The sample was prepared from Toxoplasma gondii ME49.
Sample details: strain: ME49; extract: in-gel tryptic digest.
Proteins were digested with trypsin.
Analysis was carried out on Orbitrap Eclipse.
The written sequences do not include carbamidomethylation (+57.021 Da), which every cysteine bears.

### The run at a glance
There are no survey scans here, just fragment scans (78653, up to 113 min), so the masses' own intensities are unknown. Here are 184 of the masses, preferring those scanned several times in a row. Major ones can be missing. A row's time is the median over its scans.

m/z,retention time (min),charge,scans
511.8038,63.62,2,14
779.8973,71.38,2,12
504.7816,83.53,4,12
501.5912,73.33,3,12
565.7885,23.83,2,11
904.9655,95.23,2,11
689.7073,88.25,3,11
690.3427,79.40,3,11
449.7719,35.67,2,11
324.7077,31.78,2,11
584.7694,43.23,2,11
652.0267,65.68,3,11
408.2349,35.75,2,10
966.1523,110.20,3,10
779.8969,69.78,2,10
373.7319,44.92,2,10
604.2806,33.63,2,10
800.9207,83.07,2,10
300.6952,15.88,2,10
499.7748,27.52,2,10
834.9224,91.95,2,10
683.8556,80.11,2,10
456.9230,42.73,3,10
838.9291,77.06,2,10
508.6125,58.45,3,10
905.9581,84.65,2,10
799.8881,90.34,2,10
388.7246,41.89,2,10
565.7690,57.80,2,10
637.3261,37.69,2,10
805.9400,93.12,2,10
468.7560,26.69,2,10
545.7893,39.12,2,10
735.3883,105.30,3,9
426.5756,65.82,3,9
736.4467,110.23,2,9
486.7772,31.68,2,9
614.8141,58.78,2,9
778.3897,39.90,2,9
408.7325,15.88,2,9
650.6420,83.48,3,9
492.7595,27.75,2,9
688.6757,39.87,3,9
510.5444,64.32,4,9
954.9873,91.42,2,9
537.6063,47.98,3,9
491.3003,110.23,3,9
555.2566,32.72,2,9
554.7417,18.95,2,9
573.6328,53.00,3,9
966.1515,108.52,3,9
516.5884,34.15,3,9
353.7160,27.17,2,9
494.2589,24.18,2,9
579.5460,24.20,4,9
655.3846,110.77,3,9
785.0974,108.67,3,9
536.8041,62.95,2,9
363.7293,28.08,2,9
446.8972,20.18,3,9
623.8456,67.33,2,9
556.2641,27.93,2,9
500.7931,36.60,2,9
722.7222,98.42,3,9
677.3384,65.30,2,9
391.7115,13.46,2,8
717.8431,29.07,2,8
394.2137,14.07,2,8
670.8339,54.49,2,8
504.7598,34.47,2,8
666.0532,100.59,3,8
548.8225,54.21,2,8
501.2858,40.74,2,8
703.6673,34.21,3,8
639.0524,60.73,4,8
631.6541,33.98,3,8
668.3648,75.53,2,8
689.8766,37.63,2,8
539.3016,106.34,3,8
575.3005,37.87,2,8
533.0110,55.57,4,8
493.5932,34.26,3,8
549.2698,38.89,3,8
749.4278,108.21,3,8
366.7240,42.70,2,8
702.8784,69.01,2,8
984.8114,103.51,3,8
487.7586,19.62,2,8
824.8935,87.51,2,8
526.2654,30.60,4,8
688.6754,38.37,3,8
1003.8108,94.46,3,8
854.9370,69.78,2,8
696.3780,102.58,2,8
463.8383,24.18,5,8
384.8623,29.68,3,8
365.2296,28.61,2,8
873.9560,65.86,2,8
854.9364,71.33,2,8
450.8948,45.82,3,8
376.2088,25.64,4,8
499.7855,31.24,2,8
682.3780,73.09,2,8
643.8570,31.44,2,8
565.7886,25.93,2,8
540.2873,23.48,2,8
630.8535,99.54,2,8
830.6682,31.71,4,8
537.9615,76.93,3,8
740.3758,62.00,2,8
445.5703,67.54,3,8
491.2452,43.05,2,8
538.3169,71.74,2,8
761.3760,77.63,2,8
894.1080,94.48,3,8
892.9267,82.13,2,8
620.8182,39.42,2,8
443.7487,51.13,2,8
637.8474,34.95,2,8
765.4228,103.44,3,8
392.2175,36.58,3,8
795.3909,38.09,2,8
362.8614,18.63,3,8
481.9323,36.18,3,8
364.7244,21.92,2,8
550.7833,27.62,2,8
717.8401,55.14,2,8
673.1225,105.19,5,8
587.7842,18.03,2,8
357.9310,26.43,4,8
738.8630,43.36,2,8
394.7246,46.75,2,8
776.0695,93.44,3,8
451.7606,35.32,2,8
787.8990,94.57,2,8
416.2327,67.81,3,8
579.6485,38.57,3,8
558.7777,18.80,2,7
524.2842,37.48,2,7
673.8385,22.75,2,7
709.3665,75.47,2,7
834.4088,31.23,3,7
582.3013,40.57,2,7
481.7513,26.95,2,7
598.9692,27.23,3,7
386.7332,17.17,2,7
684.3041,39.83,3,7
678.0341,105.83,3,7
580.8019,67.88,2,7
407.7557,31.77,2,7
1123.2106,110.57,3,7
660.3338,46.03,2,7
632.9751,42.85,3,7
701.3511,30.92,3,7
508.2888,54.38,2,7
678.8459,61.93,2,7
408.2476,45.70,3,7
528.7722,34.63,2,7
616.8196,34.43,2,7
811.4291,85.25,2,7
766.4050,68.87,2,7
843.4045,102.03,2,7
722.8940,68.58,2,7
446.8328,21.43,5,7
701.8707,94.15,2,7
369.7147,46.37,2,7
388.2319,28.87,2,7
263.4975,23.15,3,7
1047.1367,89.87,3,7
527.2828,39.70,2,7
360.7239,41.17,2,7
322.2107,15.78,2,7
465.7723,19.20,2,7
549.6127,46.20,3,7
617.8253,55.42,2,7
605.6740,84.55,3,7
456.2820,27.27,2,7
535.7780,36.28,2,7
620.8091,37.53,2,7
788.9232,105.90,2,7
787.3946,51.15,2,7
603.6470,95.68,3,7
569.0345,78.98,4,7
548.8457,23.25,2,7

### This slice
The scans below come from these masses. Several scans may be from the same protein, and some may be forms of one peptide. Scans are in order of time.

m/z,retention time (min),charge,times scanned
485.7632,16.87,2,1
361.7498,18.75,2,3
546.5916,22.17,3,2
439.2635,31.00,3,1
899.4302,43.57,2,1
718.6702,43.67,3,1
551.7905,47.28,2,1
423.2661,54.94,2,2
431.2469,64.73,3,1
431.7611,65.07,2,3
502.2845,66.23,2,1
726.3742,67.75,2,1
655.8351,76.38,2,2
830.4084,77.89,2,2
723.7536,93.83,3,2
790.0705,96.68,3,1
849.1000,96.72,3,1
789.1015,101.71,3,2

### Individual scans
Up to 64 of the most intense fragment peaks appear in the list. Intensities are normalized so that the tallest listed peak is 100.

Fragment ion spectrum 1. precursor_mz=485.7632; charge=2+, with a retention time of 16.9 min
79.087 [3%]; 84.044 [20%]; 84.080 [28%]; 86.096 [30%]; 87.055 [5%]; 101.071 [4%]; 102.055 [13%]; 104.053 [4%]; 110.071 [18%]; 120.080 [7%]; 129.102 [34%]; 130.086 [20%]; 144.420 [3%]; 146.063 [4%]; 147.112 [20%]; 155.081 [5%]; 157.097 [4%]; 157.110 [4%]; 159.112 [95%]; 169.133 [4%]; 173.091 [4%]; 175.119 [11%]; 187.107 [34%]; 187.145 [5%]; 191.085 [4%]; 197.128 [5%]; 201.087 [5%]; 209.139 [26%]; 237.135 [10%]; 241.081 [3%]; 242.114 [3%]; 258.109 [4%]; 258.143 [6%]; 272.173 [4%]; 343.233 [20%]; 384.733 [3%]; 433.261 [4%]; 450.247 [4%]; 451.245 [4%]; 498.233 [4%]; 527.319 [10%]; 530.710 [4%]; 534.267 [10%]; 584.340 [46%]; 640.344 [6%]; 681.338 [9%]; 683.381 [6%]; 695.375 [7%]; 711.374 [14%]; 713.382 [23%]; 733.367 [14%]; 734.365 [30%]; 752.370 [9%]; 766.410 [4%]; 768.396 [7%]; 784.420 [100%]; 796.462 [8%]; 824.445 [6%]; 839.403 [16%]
Candidate: SVAEGPSPVK (confidence 0.99)
Interpreted peaks: 784.420 [y8], 159.112 [a2], 584.340 [y6], 187.107 [b2], 129.102 [y1-H2O], 84.080 [imm. K-NH3], 713.382 [y7], 147.112 [y1], 84.044 [imm. E-H2O], 343.233 [y3], 130.086 [y1-NH3], 102.055 [imm. E], 527.319 [y5], 695.375 [y7-H2O], 258.143 [b3], 197.128 [PV internal], 201.087 [AE internal], 155.081 [GP internal], 169.133 [PV-CO internal], 766.410 [y8-H2O], 258.109 [AEG internal], 173.091 [AE-CO internal], 242.114 [GPS internal]

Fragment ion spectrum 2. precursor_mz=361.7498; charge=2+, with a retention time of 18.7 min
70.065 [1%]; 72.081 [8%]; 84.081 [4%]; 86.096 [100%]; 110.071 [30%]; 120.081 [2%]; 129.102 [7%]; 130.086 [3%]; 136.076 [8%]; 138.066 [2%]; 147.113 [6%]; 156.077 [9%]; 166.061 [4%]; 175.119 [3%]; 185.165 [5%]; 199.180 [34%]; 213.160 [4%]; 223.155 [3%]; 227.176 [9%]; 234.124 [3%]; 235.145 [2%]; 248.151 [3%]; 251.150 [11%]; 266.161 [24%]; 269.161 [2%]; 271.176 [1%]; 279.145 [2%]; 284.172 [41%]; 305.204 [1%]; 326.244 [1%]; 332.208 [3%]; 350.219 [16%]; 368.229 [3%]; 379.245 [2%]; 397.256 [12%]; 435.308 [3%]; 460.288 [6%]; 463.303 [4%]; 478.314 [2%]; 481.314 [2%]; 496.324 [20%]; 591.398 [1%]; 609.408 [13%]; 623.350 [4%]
Candidate: no confident match

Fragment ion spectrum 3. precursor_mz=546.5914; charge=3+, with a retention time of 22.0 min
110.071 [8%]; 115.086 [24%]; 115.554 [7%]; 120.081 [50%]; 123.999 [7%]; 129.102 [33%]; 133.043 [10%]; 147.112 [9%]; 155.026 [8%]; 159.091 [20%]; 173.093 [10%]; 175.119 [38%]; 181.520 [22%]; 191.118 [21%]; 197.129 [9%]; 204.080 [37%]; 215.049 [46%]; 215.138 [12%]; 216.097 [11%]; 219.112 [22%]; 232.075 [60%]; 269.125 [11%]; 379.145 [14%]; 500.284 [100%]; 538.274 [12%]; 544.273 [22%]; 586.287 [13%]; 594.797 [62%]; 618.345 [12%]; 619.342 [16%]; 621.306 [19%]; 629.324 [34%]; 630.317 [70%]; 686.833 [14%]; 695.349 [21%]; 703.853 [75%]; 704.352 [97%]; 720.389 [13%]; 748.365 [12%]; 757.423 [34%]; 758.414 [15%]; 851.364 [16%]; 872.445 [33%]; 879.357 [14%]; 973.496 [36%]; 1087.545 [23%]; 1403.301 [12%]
Candidate: ACFATNTDKEPVER (confidence 0.99)
Interpreted peaks: 500.284 [y4], 704.352 [y12²⁺+i], 703.853 [y12²⁺], 630.317 [y11²⁺], 594.797 [y10²⁺], 232.075 [b2], 120.081 [imm. F], 175.119 [y1], 204.080 [a2], 973.496 [y8], 757.423 [y6], 629.324 [y5], 872.445 [y7], 1087.545 [y9], 544.273 [y9²⁺], 219.112 [FA internal], 191.118 [FA-CO internal], 621.306 [y11-H2O²⁺], 379.145 [b3], 586.287 [y10-NH3²⁺], 216.097 [TN internal], 173.093 [AT internal], 133.043 [imm. C(cam)], 197.129 [PV internal]

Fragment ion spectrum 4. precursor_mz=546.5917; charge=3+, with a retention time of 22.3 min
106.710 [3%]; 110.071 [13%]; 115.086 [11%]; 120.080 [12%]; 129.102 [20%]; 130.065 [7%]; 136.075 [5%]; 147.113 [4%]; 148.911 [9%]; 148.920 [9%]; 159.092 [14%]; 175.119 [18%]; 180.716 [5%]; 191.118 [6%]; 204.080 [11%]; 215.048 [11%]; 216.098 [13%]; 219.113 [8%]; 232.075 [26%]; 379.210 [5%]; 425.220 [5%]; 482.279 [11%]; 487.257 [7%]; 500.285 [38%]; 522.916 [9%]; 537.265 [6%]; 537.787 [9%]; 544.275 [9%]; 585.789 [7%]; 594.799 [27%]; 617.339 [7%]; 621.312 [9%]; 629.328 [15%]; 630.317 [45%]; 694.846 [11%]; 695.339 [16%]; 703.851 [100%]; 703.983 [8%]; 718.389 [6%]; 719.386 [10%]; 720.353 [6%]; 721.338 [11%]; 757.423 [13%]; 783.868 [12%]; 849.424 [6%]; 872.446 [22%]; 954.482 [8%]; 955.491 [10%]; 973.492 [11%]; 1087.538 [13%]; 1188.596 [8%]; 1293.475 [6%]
Same precursor as scan 3 and at about the same time. The peaks in common include that scan's y6, y7, y8, y9, y9²⁺, y10²⁺, y11²⁺ and y12²⁺.
Candidate: ACFATNTDKEPVER (confidence 0.99)
Interpreted peaks: 703.851 [y12²⁺], 630.317 [y11²⁺], 500.285 [y4], 594.799 [y10²⁺], 232.075 [b2], 872.446 [y7], 175.119 [y1], 695.339 [y12-NH3²⁺], 629.328 [y5], 1087.538 [y9], 216.098 [TN internal], 757.423 [y6], 783.868 [y13²⁺], 120.080 [imm. F], 204.080 [a2], 973.492 [y8], 694.846 [y12-H2O²⁺], 482.279 [y4-H2O], 955.491 [y8-H2O], 522.916 [y13³⁺], 544.275 [y9²⁺], 621.312 [y11-H2O²⁺], 1188.596 [y10], 219.113 [FA internal], 585.789 [y10-H2O²⁺], 487.257 [y8²⁺], 191.118 [FA-CO internal], 379.210 [y6²⁺]

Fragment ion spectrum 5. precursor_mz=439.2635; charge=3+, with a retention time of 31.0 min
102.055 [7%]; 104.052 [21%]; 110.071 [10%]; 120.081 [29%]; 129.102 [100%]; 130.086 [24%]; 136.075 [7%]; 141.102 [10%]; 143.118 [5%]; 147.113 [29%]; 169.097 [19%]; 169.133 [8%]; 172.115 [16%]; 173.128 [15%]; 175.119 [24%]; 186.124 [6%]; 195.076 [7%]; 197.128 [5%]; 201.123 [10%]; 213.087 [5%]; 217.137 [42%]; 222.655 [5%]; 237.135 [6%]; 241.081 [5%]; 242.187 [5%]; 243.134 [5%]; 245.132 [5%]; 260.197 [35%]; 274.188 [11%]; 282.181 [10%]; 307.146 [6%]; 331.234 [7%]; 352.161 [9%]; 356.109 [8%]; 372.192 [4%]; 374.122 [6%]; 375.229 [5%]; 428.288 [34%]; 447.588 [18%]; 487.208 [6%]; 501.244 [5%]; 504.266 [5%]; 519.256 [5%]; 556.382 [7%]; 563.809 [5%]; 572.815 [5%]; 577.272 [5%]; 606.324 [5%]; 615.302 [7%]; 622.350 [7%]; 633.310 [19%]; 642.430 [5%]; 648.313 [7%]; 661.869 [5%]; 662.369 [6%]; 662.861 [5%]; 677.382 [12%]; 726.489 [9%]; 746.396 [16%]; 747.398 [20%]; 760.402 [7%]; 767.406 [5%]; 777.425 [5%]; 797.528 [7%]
Candidate: KEGGFAGLKPALK (confidence 0.99)
Interpreted peaks: 129.102 [y1-H2O], 260.197 [y2], 428.288 [y4], 120.081 [imm. F], 147.113 [y1], 130.086 [y1-NH3], 282.181 [PAL internal], 726.489 [y7], 797.528 [y8], 102.055 [imm. E], 556.382 [y5], 331.234 [y3], 760.402 [b8], 501.244 [b5-H2O], 519.256 [b5], 242.187 [y2-H2O], 372.192 [b4]

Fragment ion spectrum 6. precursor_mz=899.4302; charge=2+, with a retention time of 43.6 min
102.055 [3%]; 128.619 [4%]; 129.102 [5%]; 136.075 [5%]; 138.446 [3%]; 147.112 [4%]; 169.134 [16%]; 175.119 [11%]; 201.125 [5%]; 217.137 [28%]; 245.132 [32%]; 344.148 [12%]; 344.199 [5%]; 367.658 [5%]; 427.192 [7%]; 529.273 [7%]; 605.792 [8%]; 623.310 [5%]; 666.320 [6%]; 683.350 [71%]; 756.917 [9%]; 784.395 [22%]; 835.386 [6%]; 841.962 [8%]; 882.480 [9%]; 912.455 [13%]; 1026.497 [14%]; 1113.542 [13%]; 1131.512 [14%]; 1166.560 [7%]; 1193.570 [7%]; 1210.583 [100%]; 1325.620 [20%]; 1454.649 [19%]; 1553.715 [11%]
Candidate: IMVEDPSNQTPGPAGER (confidence 0.99)
Interpreted peaks: 1210.583 [y12], 683.350 [y7], 245.132 [b2], 217.137 [a2], 784.395 [y8], 1325.620 [y13], 1454.649 [y14], 1026.497 [y10], 912.455 [y9], 1113.542 [y11], 344.148 [VED internal], 1553.715 [y15], 175.119 [y1], 605.792 [y12²⁺], 1193.570 [y12-NH3], 427.192 [PSNQ internal], 529.273 [y5], 666.320 [y7-NH3], 344.199 [b3], 102.055 [imm. E]

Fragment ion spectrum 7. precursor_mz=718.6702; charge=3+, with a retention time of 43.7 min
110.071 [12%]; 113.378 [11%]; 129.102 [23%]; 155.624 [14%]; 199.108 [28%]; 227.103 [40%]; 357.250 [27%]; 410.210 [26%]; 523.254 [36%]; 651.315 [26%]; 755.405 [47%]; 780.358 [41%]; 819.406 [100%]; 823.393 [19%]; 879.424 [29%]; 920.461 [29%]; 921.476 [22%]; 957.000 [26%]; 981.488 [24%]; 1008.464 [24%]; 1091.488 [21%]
Candidate: VDEHGIEVETPEPTM[Oxidation]QQAK (confidence 0.90)
Interpreted peaks: 819.406 [y7], 755.405 [y7-CH4SO], 780.358 [b7], 227.103 [PE internal], 523.254 [y9²⁺], 879.424 [b8], 199.108 [TP internal], 410.210 [y7²⁺], 651.315 [b6], 1008.464 [b9], 129.102 [y1-H2O], 1091.488 [b10-H2O], 110.071 [imm. H]

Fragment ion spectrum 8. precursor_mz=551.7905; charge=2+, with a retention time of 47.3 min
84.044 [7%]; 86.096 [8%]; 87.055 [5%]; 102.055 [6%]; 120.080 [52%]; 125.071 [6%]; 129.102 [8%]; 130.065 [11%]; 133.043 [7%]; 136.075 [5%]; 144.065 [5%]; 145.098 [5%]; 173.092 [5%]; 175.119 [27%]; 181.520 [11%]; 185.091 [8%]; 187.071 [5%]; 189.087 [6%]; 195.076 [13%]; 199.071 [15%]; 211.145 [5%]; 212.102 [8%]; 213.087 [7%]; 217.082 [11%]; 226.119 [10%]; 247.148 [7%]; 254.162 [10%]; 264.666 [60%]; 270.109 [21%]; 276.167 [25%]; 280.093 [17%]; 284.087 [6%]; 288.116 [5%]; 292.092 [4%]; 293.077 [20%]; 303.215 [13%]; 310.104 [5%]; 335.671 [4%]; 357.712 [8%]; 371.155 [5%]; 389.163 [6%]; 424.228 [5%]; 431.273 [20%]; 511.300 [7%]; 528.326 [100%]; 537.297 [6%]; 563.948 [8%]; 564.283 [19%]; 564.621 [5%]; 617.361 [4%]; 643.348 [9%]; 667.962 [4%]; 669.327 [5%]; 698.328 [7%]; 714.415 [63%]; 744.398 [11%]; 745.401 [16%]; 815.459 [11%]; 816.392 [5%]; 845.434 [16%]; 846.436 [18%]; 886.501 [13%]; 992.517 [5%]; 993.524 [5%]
Candidate: DTATPLLDTR (confidence 0.99)
Interpreted peaks: 714.415 [y6], 175.119 [y1], 276.167 [y2], 270.109 [b3-H2O], 199.071 [b2-H2O], 886.501 [y8], 815.459 [y7], 217.082 [b2], 86.096 [imm. L/I], 357.712 [y6²⁺], 389.163 [b4], 189.087 [a2], 371.155 [b4-H2O], 288.116 [b3], 617.361 [y5]

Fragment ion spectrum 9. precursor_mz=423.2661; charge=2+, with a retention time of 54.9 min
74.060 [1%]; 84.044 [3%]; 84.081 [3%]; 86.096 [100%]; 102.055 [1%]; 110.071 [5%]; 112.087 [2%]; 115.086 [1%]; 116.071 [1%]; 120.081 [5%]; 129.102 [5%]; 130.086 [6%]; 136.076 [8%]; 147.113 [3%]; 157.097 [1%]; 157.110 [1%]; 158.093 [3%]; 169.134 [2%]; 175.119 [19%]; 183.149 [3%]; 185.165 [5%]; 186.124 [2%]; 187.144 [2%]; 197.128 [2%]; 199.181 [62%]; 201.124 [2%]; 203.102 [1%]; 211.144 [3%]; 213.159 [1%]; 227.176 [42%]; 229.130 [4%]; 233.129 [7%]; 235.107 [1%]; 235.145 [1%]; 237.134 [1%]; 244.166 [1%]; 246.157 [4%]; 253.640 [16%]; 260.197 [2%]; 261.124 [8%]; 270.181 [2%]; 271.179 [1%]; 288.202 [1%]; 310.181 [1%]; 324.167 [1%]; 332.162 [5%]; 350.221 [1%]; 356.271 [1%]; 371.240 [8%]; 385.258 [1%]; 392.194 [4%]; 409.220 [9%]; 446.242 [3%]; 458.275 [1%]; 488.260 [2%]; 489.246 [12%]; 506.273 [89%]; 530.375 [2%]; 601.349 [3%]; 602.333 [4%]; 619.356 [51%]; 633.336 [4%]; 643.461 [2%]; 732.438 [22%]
Candidate: ILLPYAR (confidence 0.99)
Interpreted peaks: 86.096 [imm. L/I], 506.273 [y4], 199.181 [a2], 619.356 [y5], 227.176 [b2], 732.438 [y6], 175.119 [y1], 253.640 [y4²⁺], 489.246 [y4-NH3], 409.220 [y3], 136.076 [imm. Y], 261.124 [PY internal], 233.129 [PY-CO internal], 332.162 [PYA internal], 246.157 [y2], 602.333 [y5-NH3], 392.194 [y3-NH3], 229.130 [y2-NH3], 158.093 [y1-NH3], 211.144 [LP internal], 183.149 [LP-CO internal], 112.087 [imm. R-NH3], 488.260 [y4-H2O], 235.107 [YA internal], 157.110 [y1-H2O], 310.181 [y5²⁺]

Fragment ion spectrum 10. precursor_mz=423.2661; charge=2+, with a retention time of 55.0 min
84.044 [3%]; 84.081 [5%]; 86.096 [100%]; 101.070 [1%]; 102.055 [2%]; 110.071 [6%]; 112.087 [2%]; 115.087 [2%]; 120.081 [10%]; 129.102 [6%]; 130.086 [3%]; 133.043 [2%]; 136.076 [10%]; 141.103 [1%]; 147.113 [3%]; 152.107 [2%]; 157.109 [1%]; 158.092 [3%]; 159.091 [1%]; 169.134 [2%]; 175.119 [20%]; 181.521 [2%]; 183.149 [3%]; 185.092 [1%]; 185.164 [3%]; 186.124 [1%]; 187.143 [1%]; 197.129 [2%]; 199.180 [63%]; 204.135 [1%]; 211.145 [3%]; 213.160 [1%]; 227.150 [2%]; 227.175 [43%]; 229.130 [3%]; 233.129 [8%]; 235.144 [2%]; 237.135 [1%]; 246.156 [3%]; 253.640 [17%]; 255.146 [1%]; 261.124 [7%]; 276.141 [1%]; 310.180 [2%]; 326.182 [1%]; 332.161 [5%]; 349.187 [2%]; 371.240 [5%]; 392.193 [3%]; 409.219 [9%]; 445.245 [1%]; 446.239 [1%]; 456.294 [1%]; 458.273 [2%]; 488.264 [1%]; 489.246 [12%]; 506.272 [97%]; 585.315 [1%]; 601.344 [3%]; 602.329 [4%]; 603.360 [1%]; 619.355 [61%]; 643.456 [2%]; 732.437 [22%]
Same precursor as scan 9 and at about the same time. The peaks in common include scan 9's y1, y2, y3, y4, y4²⁺, y5, y5²⁺ and y6.
Candidate: ILLPYAR (confidence 0.99)
Interpreted peaks: 86.096 [imm. L/I], 506.272 [y4], 199.180 [a2], 619.355 [y5], 227.175 [b2], 732.437 [y6], 175.119 [y1], 253.640 [y4²⁺], 489.246 [y4-NH3], 136.076 [imm. Y], 409.219 [y3], 233.129 [PY-CO internal], 261.124 [PY internal], 332.161 [PYA internal], 602.329 [y5-NH3], 229.130 [y2-NH3], 246.156 [y2], 211.145 [LP internal], 392.193 [y3-NH3], 158.092 [y1-NH3], 183.149 [LP-CO internal], 112.087 [imm. R-NH3], 310.180 [y5²⁺], 488.264 [y4-H2O], 157.109 [y1-H2O], 445.245 [LPYA internal]

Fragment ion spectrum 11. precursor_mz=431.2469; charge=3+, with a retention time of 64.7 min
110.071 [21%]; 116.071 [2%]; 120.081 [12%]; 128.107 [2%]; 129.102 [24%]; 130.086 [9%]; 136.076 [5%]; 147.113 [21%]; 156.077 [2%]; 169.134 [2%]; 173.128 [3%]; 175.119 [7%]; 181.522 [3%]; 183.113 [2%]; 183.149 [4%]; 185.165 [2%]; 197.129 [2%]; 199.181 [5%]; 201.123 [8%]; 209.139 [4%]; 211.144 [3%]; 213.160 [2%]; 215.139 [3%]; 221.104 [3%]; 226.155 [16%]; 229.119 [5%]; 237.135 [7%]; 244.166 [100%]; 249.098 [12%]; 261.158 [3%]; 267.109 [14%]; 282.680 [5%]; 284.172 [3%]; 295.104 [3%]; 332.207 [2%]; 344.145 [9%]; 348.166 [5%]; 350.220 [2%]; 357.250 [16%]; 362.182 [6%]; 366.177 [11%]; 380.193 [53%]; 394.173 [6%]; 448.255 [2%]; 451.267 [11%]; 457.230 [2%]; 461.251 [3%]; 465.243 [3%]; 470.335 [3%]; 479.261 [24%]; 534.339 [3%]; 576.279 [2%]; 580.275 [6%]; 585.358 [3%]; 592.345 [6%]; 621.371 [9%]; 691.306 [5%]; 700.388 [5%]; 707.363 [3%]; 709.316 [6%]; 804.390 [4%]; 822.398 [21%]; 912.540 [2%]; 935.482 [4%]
Candidate: LEHVIDDIIPK (confidence 0.99)
Interpreted peaks: 244.166 [y2], 380.193 [b3], 129.102 [y1-H2O], 479.261 [b4], 822.398 [b7], 110.071 [imm. H], 147.113 [y1], 226.155 [y2-H2O], 357.250 [y3], 267.109 [EH internal], 249.098 [EH-H2O internal], 366.177 [EHV internal], 451.267 [a4], 344.145 [IDD internal], 130.086 [y1-NH3], 201.123 [ID-CO internal], 237.135 [HV internal], 592.345 [b5], 362.182 [b3-H2O], 348.166 [EHV-H2O internal], 229.119 [ID internal], 700.388 [y6], 209.139 [HV-CO internal], 935.482 [b8], 804.390 [b7-H2O], 183.149 [IP-CO internal], 470.335 [y4], 211.144 [IP internal], 465.243 [HVID internal], 585.358 [y5], 461.251 [b4-H2O], 215.139 [a2], 912.540 [y8], 185.165 [VI-CO internal], 213.160 [VI internal], 457.230 [IDDI internal], 350.220 [HVI internal]

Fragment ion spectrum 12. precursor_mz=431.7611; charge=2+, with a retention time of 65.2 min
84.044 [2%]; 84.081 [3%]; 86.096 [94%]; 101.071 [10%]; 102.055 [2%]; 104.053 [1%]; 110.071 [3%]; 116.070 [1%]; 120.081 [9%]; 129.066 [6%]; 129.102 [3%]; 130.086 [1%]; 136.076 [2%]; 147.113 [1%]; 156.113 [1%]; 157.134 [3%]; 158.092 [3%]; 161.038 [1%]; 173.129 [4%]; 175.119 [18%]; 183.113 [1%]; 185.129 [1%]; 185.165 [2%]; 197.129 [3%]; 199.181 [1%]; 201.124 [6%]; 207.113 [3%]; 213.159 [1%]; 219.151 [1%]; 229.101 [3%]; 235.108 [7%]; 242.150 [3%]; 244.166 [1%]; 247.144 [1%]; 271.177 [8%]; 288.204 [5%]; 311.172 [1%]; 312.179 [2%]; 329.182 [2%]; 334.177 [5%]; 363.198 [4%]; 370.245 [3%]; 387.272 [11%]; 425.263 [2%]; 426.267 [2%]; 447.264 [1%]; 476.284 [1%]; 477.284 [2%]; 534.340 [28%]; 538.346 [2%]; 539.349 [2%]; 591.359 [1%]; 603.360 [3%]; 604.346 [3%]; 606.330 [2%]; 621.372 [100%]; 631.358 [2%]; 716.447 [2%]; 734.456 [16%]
Candidate: GAISFVLR (confidence 0.99)
Interpreted peaks: 621.372 [y5], 86.096 [imm. L/I], 534.340 [y4], 175.119 [y1], 734.456 [y6], 387.272 [y3], 101.071 [a2], 120.081 [imm. F], 271.177 [y2-NH3], 235.108 [SF internal], 201.124 [IS internal], 129.066 [b2], 334.177 [SFV internal], 288.204 [y2], 173.129 [IS-CO internal], 242.150 [b3], 207.113 [SF-CO internal], 370.245 [y3-NH3], 157.134 [AI-CO internal], 603.360 [y5-H2O], 604.346 [y5-NH3], 158.092 [y1-NH3], 716.447 [y6-H2O], 185.165 [VL-CO internal], 329.182 [b4], 311.172 [b4-H2O], 213.159 [VL internal], 219.151 [FV-CO internal], 247.144 [FV internal], 185.129 [AI internal], 183.113 [IS-H2O internal], 447.264 [ISFV internal]

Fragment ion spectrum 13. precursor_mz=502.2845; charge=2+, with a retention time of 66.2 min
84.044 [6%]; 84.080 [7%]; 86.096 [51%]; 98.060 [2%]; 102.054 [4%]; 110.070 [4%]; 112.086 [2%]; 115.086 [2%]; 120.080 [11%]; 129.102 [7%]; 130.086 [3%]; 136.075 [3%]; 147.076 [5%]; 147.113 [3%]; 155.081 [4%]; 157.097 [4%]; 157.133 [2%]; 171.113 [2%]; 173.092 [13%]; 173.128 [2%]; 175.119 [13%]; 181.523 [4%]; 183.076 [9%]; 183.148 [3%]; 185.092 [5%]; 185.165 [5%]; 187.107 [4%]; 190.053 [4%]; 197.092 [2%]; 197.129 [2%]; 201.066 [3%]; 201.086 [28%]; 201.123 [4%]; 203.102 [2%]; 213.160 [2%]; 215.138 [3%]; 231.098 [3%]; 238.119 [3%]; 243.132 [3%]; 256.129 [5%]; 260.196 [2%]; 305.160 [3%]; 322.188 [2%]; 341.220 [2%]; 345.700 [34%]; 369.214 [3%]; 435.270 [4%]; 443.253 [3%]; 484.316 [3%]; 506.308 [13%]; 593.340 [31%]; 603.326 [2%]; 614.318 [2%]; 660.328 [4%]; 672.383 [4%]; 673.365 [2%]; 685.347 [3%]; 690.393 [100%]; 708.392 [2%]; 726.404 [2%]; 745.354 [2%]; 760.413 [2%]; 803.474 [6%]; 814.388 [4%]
Candidate: EALPSAIFR (confidence 0.99)
Interpreted peaks: 690.393 [y6], 86.096 [imm. L/I], 345.700 [y6²⁺], 593.340 [y5], 201.086 [b2], 506.308 [y4], 173.092 [a2], 175.119 [y1], 120.080 [imm. F], 183.076 [b2-H2O], 803.474 [y7], 84.044 [imm. E-H2O], 256.129 [PSA internal], 185.092 [PS internal], 672.383 [y6-H2O], 157.097 [PS-CO internal], 435.270 [y3], 102.054 [a1], 369.214 [ALPS internal], 305.160 [y2-NH3], 238.119 [PSA-H2O internal], 673.365 [y6-NH3], 322.188 [y2], 112.086 [imm. R-NH3]

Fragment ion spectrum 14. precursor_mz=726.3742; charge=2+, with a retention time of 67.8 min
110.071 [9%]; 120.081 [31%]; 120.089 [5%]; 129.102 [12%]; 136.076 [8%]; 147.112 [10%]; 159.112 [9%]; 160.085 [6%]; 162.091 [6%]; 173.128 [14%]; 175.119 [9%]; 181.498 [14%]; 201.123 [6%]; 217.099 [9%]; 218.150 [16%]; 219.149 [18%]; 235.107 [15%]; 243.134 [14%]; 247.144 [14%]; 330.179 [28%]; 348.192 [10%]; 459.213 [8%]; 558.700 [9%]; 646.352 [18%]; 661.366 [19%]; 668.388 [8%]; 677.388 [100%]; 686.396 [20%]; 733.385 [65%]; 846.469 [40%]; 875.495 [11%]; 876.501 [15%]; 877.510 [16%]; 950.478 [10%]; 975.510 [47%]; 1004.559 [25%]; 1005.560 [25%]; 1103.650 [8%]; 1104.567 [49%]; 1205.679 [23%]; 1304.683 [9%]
Candidate: FSLEEISSQNVAK (confidence 0.99)
Interpreted peaks: 733.385 [y7], 975.510 [y9], 846.469 [y8], 120.081 [imm. F], 330.179 [b3-H2O], 646.352 [y6], 218.150 [y2], 235.107 [b2], 243.134 [LE internal], 129.102 [y1-H2O], 147.112 [y1], 348.192 [b3], 217.099 [b2-H2O], 201.123 [y2-NH3]

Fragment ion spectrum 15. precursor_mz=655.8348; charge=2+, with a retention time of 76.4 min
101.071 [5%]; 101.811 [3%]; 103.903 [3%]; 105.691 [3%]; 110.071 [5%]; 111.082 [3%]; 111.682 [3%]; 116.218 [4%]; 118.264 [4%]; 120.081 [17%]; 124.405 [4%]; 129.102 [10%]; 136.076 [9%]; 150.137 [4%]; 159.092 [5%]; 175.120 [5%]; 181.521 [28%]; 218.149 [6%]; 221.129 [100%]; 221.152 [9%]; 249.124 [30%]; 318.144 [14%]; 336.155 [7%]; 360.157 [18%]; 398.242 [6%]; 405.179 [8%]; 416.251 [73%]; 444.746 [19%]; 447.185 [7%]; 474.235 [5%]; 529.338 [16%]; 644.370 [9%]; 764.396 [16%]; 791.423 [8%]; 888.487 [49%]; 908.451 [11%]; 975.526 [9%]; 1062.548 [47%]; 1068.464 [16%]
Candidate: TFSSPFDIPTAK (confidence 0.99)
Interpreted peaks: 221.129 [a2], 416.251 [y4], 888.487 [y8], 1062.548 [y10], 249.124 [b2], 444.746 [y8²⁺], 360.157 [PFD internal], 120.081 [imm. F], 529.338 [y5], 318.144 [b3-H2O], 129.102 [y1-H2O], 975.526 [y9], 644.370 [y6], 791.423 [y7], 405.179 [b4-H2O], 336.155 [b3], 398.242 [y4-H2O], 218.149 [y2]

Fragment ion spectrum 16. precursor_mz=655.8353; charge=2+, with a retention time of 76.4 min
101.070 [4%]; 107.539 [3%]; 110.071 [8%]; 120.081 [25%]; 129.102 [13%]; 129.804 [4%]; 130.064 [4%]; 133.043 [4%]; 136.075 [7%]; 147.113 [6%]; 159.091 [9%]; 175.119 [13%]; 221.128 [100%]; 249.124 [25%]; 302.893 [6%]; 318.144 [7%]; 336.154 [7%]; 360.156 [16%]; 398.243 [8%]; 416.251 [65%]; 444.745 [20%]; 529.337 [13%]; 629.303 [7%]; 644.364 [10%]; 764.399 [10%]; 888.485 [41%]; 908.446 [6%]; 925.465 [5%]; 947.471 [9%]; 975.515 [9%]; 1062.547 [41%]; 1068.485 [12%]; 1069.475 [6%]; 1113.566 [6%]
The same precursor as scan 15 and at about the same time. The peaks in common include scan 15's b3, y4, y5, y6, y8, y8²⁺, y9 and y10.
Candidate: TFSSPFDIPTAK (confidence 0.99)
Interpreted peaks: 221.128 [a2], 416.251 [y4], 888.485 [y8], 1062.547 [y10], 249.124 [b2], 120.081 [imm. F], 444.745 [y8²⁺], 360.156 [PFD internal], 529.337 [y5], 129.102 [y1-H2O], 644.364 [y6], 975.515 [y9], 398.243 [y4-H2O], 336.154 [b3], 318.144 [b3-H2O], 147.113 [y1]

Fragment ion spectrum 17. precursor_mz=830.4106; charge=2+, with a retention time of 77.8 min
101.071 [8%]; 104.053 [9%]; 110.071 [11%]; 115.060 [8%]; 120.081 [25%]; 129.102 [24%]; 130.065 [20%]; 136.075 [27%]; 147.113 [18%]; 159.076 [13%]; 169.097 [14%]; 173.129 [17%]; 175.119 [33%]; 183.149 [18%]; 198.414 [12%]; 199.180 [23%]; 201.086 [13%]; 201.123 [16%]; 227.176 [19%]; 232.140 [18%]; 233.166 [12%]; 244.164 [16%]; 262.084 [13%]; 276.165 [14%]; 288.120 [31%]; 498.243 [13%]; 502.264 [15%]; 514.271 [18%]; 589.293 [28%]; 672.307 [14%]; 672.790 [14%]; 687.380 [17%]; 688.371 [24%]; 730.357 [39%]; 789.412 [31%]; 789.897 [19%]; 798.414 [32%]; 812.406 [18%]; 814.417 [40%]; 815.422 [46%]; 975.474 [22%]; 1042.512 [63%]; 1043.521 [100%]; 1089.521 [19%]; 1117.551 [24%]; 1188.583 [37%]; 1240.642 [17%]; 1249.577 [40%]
Candidate: SLPLCNWTVSPETR (confidence 0.99)
Interpreted peaks: 1249.577 [y10], 730.357 [y12²⁺], 175.119 [y1], 789.412 [y7], 589.293 [y5], 688.371 [y6], 975.474 [y8], 1089.521 [y9], 173.129 [a2], 201.123 [b2], 502.264 [y4], 276.165 [y2]

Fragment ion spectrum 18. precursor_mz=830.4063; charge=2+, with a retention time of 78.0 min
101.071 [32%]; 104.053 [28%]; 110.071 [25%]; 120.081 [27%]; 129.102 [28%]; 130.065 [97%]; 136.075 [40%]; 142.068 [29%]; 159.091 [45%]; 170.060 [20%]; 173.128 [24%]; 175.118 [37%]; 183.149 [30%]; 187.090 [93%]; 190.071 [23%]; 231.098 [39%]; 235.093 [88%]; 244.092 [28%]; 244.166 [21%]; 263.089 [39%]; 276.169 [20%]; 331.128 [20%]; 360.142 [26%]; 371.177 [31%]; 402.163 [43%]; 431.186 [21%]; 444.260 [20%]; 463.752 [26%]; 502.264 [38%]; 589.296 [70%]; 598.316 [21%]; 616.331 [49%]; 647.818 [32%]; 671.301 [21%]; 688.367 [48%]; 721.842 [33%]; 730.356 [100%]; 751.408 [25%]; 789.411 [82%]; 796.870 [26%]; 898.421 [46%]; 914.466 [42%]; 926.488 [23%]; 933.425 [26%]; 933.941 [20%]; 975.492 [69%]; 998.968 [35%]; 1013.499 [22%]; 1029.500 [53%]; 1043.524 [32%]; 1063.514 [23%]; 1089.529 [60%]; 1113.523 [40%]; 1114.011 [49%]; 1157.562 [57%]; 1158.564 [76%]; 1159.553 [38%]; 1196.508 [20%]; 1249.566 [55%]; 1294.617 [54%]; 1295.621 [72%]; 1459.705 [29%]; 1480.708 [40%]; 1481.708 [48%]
The same precursor as scan 17 and at about the same time. Shared peaks include scan 17's y4, y5, y6, y7, y8, y9, y10 and y12²⁺.
Candidate: SLPLCNWTVSPETR (confidence 0.90)
Interpreted peaks: 730.356 [y12²⁺], 789.411 [y7], 1158.564 [b10], 589.296 [y5], 975.492 [y8], 1089.529 [y9], 1249.566 [y10], 688.367 [y6], 159.091 [imm. W], 502.264 [y4], 175.118 [y1], 721.842 [y12-NH3²⁺], 371.177 [PLC internal], 1459.705 [y12], 173.128 [a2], 671.301 [PLCNW internal], 276.169 [y2]
Probable co-eluting peptide: MMTEEAWQWHQDYYQATIR (3+, m/z 829.70): 263.089 [b2], 751.408 [y6], 1029.500 [y8], 1157.562 [y9], 1294.617 [y10], 1480.708 [y11]

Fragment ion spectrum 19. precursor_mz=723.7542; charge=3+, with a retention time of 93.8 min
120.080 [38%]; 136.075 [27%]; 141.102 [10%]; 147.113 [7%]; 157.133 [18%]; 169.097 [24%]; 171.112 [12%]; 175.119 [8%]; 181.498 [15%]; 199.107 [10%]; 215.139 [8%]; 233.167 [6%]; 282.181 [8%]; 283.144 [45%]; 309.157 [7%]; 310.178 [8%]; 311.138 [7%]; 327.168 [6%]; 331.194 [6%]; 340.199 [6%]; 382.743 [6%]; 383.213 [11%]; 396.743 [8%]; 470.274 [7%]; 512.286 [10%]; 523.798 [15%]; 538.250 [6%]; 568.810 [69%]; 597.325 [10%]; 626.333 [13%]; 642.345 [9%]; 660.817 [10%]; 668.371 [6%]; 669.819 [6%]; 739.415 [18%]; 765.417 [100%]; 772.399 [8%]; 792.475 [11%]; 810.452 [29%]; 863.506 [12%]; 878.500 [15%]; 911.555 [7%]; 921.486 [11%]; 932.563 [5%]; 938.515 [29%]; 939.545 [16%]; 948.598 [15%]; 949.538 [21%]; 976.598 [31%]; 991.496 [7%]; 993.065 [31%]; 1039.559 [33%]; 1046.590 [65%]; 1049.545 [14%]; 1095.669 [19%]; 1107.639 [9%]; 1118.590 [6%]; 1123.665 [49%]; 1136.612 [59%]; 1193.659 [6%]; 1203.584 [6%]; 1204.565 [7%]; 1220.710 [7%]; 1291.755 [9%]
Candidate: ALPNRPLTLFPALPASSLYK (confidence 0.99)
Interpreted peaks: 765.417 [y7], 1046.590 [y10], 1123.665 [b10], 120.080 [imm. F], 993.065 [y18²⁺], 976.598 [b9], 136.075 [imm. Y], 169.097 [PA internal], 949.538 [y9], 1095.669 [a10], 157.133 [a2], 523.798 [y10²⁺], 948.598 [a9], 878.500 [y8], 863.506 [b8], 383.213 [y7²⁺], 597.325 [y5], 141.102 [PA-CO internal], 1291.755 [b12], 310.178 [y2], 215.139 [LT internal], 282.181 [b3], 147.113 [y1], 1220.710 [b11], 668.371 [y6], 1193.659 [y11]

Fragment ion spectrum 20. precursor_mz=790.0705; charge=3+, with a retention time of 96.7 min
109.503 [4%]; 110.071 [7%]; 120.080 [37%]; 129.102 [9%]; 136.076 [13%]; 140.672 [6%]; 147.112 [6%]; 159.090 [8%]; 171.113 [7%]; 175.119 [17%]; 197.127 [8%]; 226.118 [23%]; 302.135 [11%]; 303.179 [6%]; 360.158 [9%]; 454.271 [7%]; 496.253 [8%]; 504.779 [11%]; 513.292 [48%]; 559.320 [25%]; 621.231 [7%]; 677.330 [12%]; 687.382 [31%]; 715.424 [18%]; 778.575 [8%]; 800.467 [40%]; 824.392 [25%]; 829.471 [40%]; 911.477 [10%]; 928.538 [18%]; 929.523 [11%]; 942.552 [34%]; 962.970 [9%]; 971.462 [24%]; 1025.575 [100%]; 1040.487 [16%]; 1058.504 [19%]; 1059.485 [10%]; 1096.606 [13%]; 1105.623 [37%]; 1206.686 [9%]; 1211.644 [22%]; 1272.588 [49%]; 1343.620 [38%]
Candidate: YRIDEFFSVDAPQIQAEIAR (confidence 0.99)
Interpreted peaks: 1025.575 [y9], 1272.588 [b10], 513.292 [y9²⁺], 800.467 [y7], 1343.620 [b11], 120.080 [imm. F], 687.382 [y6], 824.392 [b6], 559.320 [y5], 971.462 [b7], 226.118 [PQ internal], 1211.644 [y11], 1058.504 [b8], 928.538 [y8], 175.119 [y1], 1040.487 [b8-H2O], 136.076 [imm. Y], 1096.606 [y10], 677.330 [b5], 504.779 [y9-NH3²⁺], 302.135 [SVD internal], 911.477 [y8-NH3]

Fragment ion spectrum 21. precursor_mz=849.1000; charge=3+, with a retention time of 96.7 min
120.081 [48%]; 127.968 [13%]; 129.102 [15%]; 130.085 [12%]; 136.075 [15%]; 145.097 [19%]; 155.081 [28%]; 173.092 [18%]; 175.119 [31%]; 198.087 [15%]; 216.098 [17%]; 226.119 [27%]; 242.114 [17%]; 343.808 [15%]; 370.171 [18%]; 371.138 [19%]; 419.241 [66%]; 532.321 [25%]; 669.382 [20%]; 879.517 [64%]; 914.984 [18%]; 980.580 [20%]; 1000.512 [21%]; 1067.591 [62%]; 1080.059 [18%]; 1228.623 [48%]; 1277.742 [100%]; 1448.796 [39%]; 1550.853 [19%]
Candidate: ATAGSASTAMFTGNPLSTPLHLPFR (confidence 0.90)
Interpreted peaks: 1277.742 [y11], 419.241 [y3], 879.517 [y7], 1067.591 [y9], 120.081 [imm. F], 1228.623 [y24-H2O²⁺], 1448.796 [y13], 175.119 [y1], 155.081 [b2-H2O], 226.119 [b3-H2O], 532.321 [y4], 1000.512 [y18²⁺], 669.382 [y5], 980.580 [y8], 145.097 [a2], 370.171 [b5-H2O], 173.092 [b2], 216.098 [AGS internal], 198.087 [AGS-H2O internal]

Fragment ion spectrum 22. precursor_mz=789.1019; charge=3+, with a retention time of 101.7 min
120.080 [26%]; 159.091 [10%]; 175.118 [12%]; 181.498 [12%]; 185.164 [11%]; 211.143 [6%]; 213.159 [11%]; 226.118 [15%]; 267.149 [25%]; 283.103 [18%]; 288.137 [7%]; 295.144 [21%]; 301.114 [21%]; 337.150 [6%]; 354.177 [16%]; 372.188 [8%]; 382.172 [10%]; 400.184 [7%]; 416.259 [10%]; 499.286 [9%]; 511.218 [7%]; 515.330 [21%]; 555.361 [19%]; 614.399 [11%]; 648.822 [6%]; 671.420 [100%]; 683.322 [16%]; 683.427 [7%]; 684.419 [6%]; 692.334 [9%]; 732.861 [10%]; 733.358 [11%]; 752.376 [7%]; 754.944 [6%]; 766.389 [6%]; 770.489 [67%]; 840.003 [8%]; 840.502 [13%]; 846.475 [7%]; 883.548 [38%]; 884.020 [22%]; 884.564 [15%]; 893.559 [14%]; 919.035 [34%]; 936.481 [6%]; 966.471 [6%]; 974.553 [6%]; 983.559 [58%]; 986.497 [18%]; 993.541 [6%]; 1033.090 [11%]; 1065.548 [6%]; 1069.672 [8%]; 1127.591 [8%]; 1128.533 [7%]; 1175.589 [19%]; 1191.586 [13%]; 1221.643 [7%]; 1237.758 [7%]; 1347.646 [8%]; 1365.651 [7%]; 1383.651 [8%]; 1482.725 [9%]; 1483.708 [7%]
Candidate: EGNVEASGIRDPASVLVGVVAAVR (confidence 0.99)
Interpreted peaks: 671.420 [y7], 770.489 [y8], 983.559 [y20²⁺], 919.035 [y19²⁺], 301.114 [b3], 515.330 [y5], 283.103 [b3-H2O], 683.322 [b14-H2O²⁺], 840.502 [y17²⁺+i], 175.118 [y1], 733.358 [b15-NH3²⁺], 1033.090 [y21²⁺], 185.164 [VL-CO internal], 213.159 [VL internal], 614.399 [y6], 382.172 [b4-H2O], 732.861 [b15-H2O²⁺], 416.259 [y4], 1482.725 [b15], 692.334 [b14²⁺], 372.188 [a4], 840.003 [y17²⁺], 1069.672 [y11], 1383.651 [b14], 400.184 [b4], 1365.651 [b14-H2O], 1128.533 [b11], 511.218 [b5-H2O], 1237.758 [y13], 754.944 [y15²⁺], 974.553 [y20-H2O²⁺], 648.822 [b13²⁺]

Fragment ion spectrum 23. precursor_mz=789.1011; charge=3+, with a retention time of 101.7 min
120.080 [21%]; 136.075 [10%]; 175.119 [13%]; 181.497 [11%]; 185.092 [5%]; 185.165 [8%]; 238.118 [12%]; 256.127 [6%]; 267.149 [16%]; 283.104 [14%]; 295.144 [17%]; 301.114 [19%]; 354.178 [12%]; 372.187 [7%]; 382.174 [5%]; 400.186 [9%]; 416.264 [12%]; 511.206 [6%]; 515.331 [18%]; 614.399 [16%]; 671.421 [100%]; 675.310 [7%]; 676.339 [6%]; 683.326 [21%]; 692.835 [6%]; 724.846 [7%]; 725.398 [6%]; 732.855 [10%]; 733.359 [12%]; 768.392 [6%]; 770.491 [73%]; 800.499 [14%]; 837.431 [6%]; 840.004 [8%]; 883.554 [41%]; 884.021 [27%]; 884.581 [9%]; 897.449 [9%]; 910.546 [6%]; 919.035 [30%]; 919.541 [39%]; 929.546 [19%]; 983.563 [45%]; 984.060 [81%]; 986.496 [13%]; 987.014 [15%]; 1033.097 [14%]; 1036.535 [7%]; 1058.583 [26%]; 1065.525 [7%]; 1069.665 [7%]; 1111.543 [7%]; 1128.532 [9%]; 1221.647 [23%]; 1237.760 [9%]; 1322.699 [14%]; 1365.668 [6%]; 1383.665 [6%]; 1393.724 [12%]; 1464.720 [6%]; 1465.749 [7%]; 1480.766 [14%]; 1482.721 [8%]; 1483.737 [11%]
The same precursor as scan 22 and at about the same time. The peaks in common include scan 22's y7, y8, y11, y13, y17²⁺, y19²⁺, y20²⁺ and y21²⁺.
Candidate: EGNVEASGIRDPASVLVGVVAAVR (confidence 0.99)
Interpreted peaks: 671.421 [y7], 984.060 [y20²⁺+i], 770.491 [y8], 983.563 [y20²⁺], 919.541 [y19²⁺+i], 919.035 [y19²⁺], 683.326 [b14-H2O²⁺], 301.114 [b3], 515.331 [y5], 614.399 [y6], 283.104 [b3-H2O], 1033.097 [y21²⁺], 175.119 [y1], 733.359 [b15-NH3²⁺], 416.264 [y4], 1483.737 [b15+i], 732.855 [b15-H2O²⁺], 1128.532 [b11], 400.186 [b4], 1237.760 [y13], 1482.721 [b15], 840.004 [y17²⁺], 1069.665 [y11], 372.187 [a4], 1464.720 [b15-H2O], 511.206 [b5-H2O], 1383.665 [b14], 382.174 [b4-H2O]

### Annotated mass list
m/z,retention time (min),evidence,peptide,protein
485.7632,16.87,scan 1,SVAEGPSPVK,Transmembrane protein (S8F1T1)
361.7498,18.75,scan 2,unassigned,-
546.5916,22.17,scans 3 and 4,ACFATNTDKEPVER,Transmembrane protein (S8F1T1)
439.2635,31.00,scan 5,KEGGFAGLKPALK,Transmembrane protein (S8F1T1)
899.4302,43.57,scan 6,IMVEDPSNQTPGPAGER,Transmembrane protein (S8F1T1)
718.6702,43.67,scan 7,VDEHGIEVETPEPTM[Oxidation]QQAK,Transmembrane protein (S8F1T1)
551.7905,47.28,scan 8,DTATPLLDTR,Transmembrane protein (S8F1T1)
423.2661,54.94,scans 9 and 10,ILLPYAR,Transmembrane protein (S8F1T1)
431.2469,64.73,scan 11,LEHVIDDIIPK,Cell cycle regulator protein (S8FB03)
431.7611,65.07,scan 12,GAISFVLR,Cell cycle regulator protein (S8FB03)
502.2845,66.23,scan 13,EALPSAIFR,Transmembrane protein (S8F1T1)
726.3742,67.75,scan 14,FSLEEISSQNVAK,Cell cycle regulator protein (S8FB03)
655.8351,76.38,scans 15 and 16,TFSSPFDIPTAK,Transmembrane protein (S8F1T1)
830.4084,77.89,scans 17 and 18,SLPLCNWTVSPETR,Transmembrane protein (S8F1T1)
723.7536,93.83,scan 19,ALPNRPLTLFPALPASSLYK,Transmembrane protein (S8F1T1)
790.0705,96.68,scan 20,YRIDEFFSVDAPQIQAEIAR,Transmembrane protein (S8F1T1)
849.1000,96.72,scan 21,ATAGSASTAMFTGNPLSTPLHLPFR,Transmembrane protein (S8F1T1)
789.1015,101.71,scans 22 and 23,EGNVEASGIRDPASVLVGVVAAVR,Transmembrane protein (S8F1T1)

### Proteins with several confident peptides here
- Scans 1, 3, 4, 5, 6, 7, 8, 9, 10, 13, 15, 16, 17, 18, 19, 20, 21, 22 and 23: 14 peptides of Transmembrane protein (TGME49_272370, S8F1T1). These scans cover residues 466-474, 819-828, 841-860, 871-880, 1358-1381, 1450-1462, 1509-1525, 1722-1735, 1823-1834, 1947-1966, 2018-2042, 2093-2099, 2231-2244 and 2307-2325 of its 2368 residues.
- Scans 11, 12 and 14: 3 peptides of Cell cycle regulator protein (TGME49_221490, S8FB03). These scans cover residues 5-17, 35-45 and 99-106 of its 180 residues.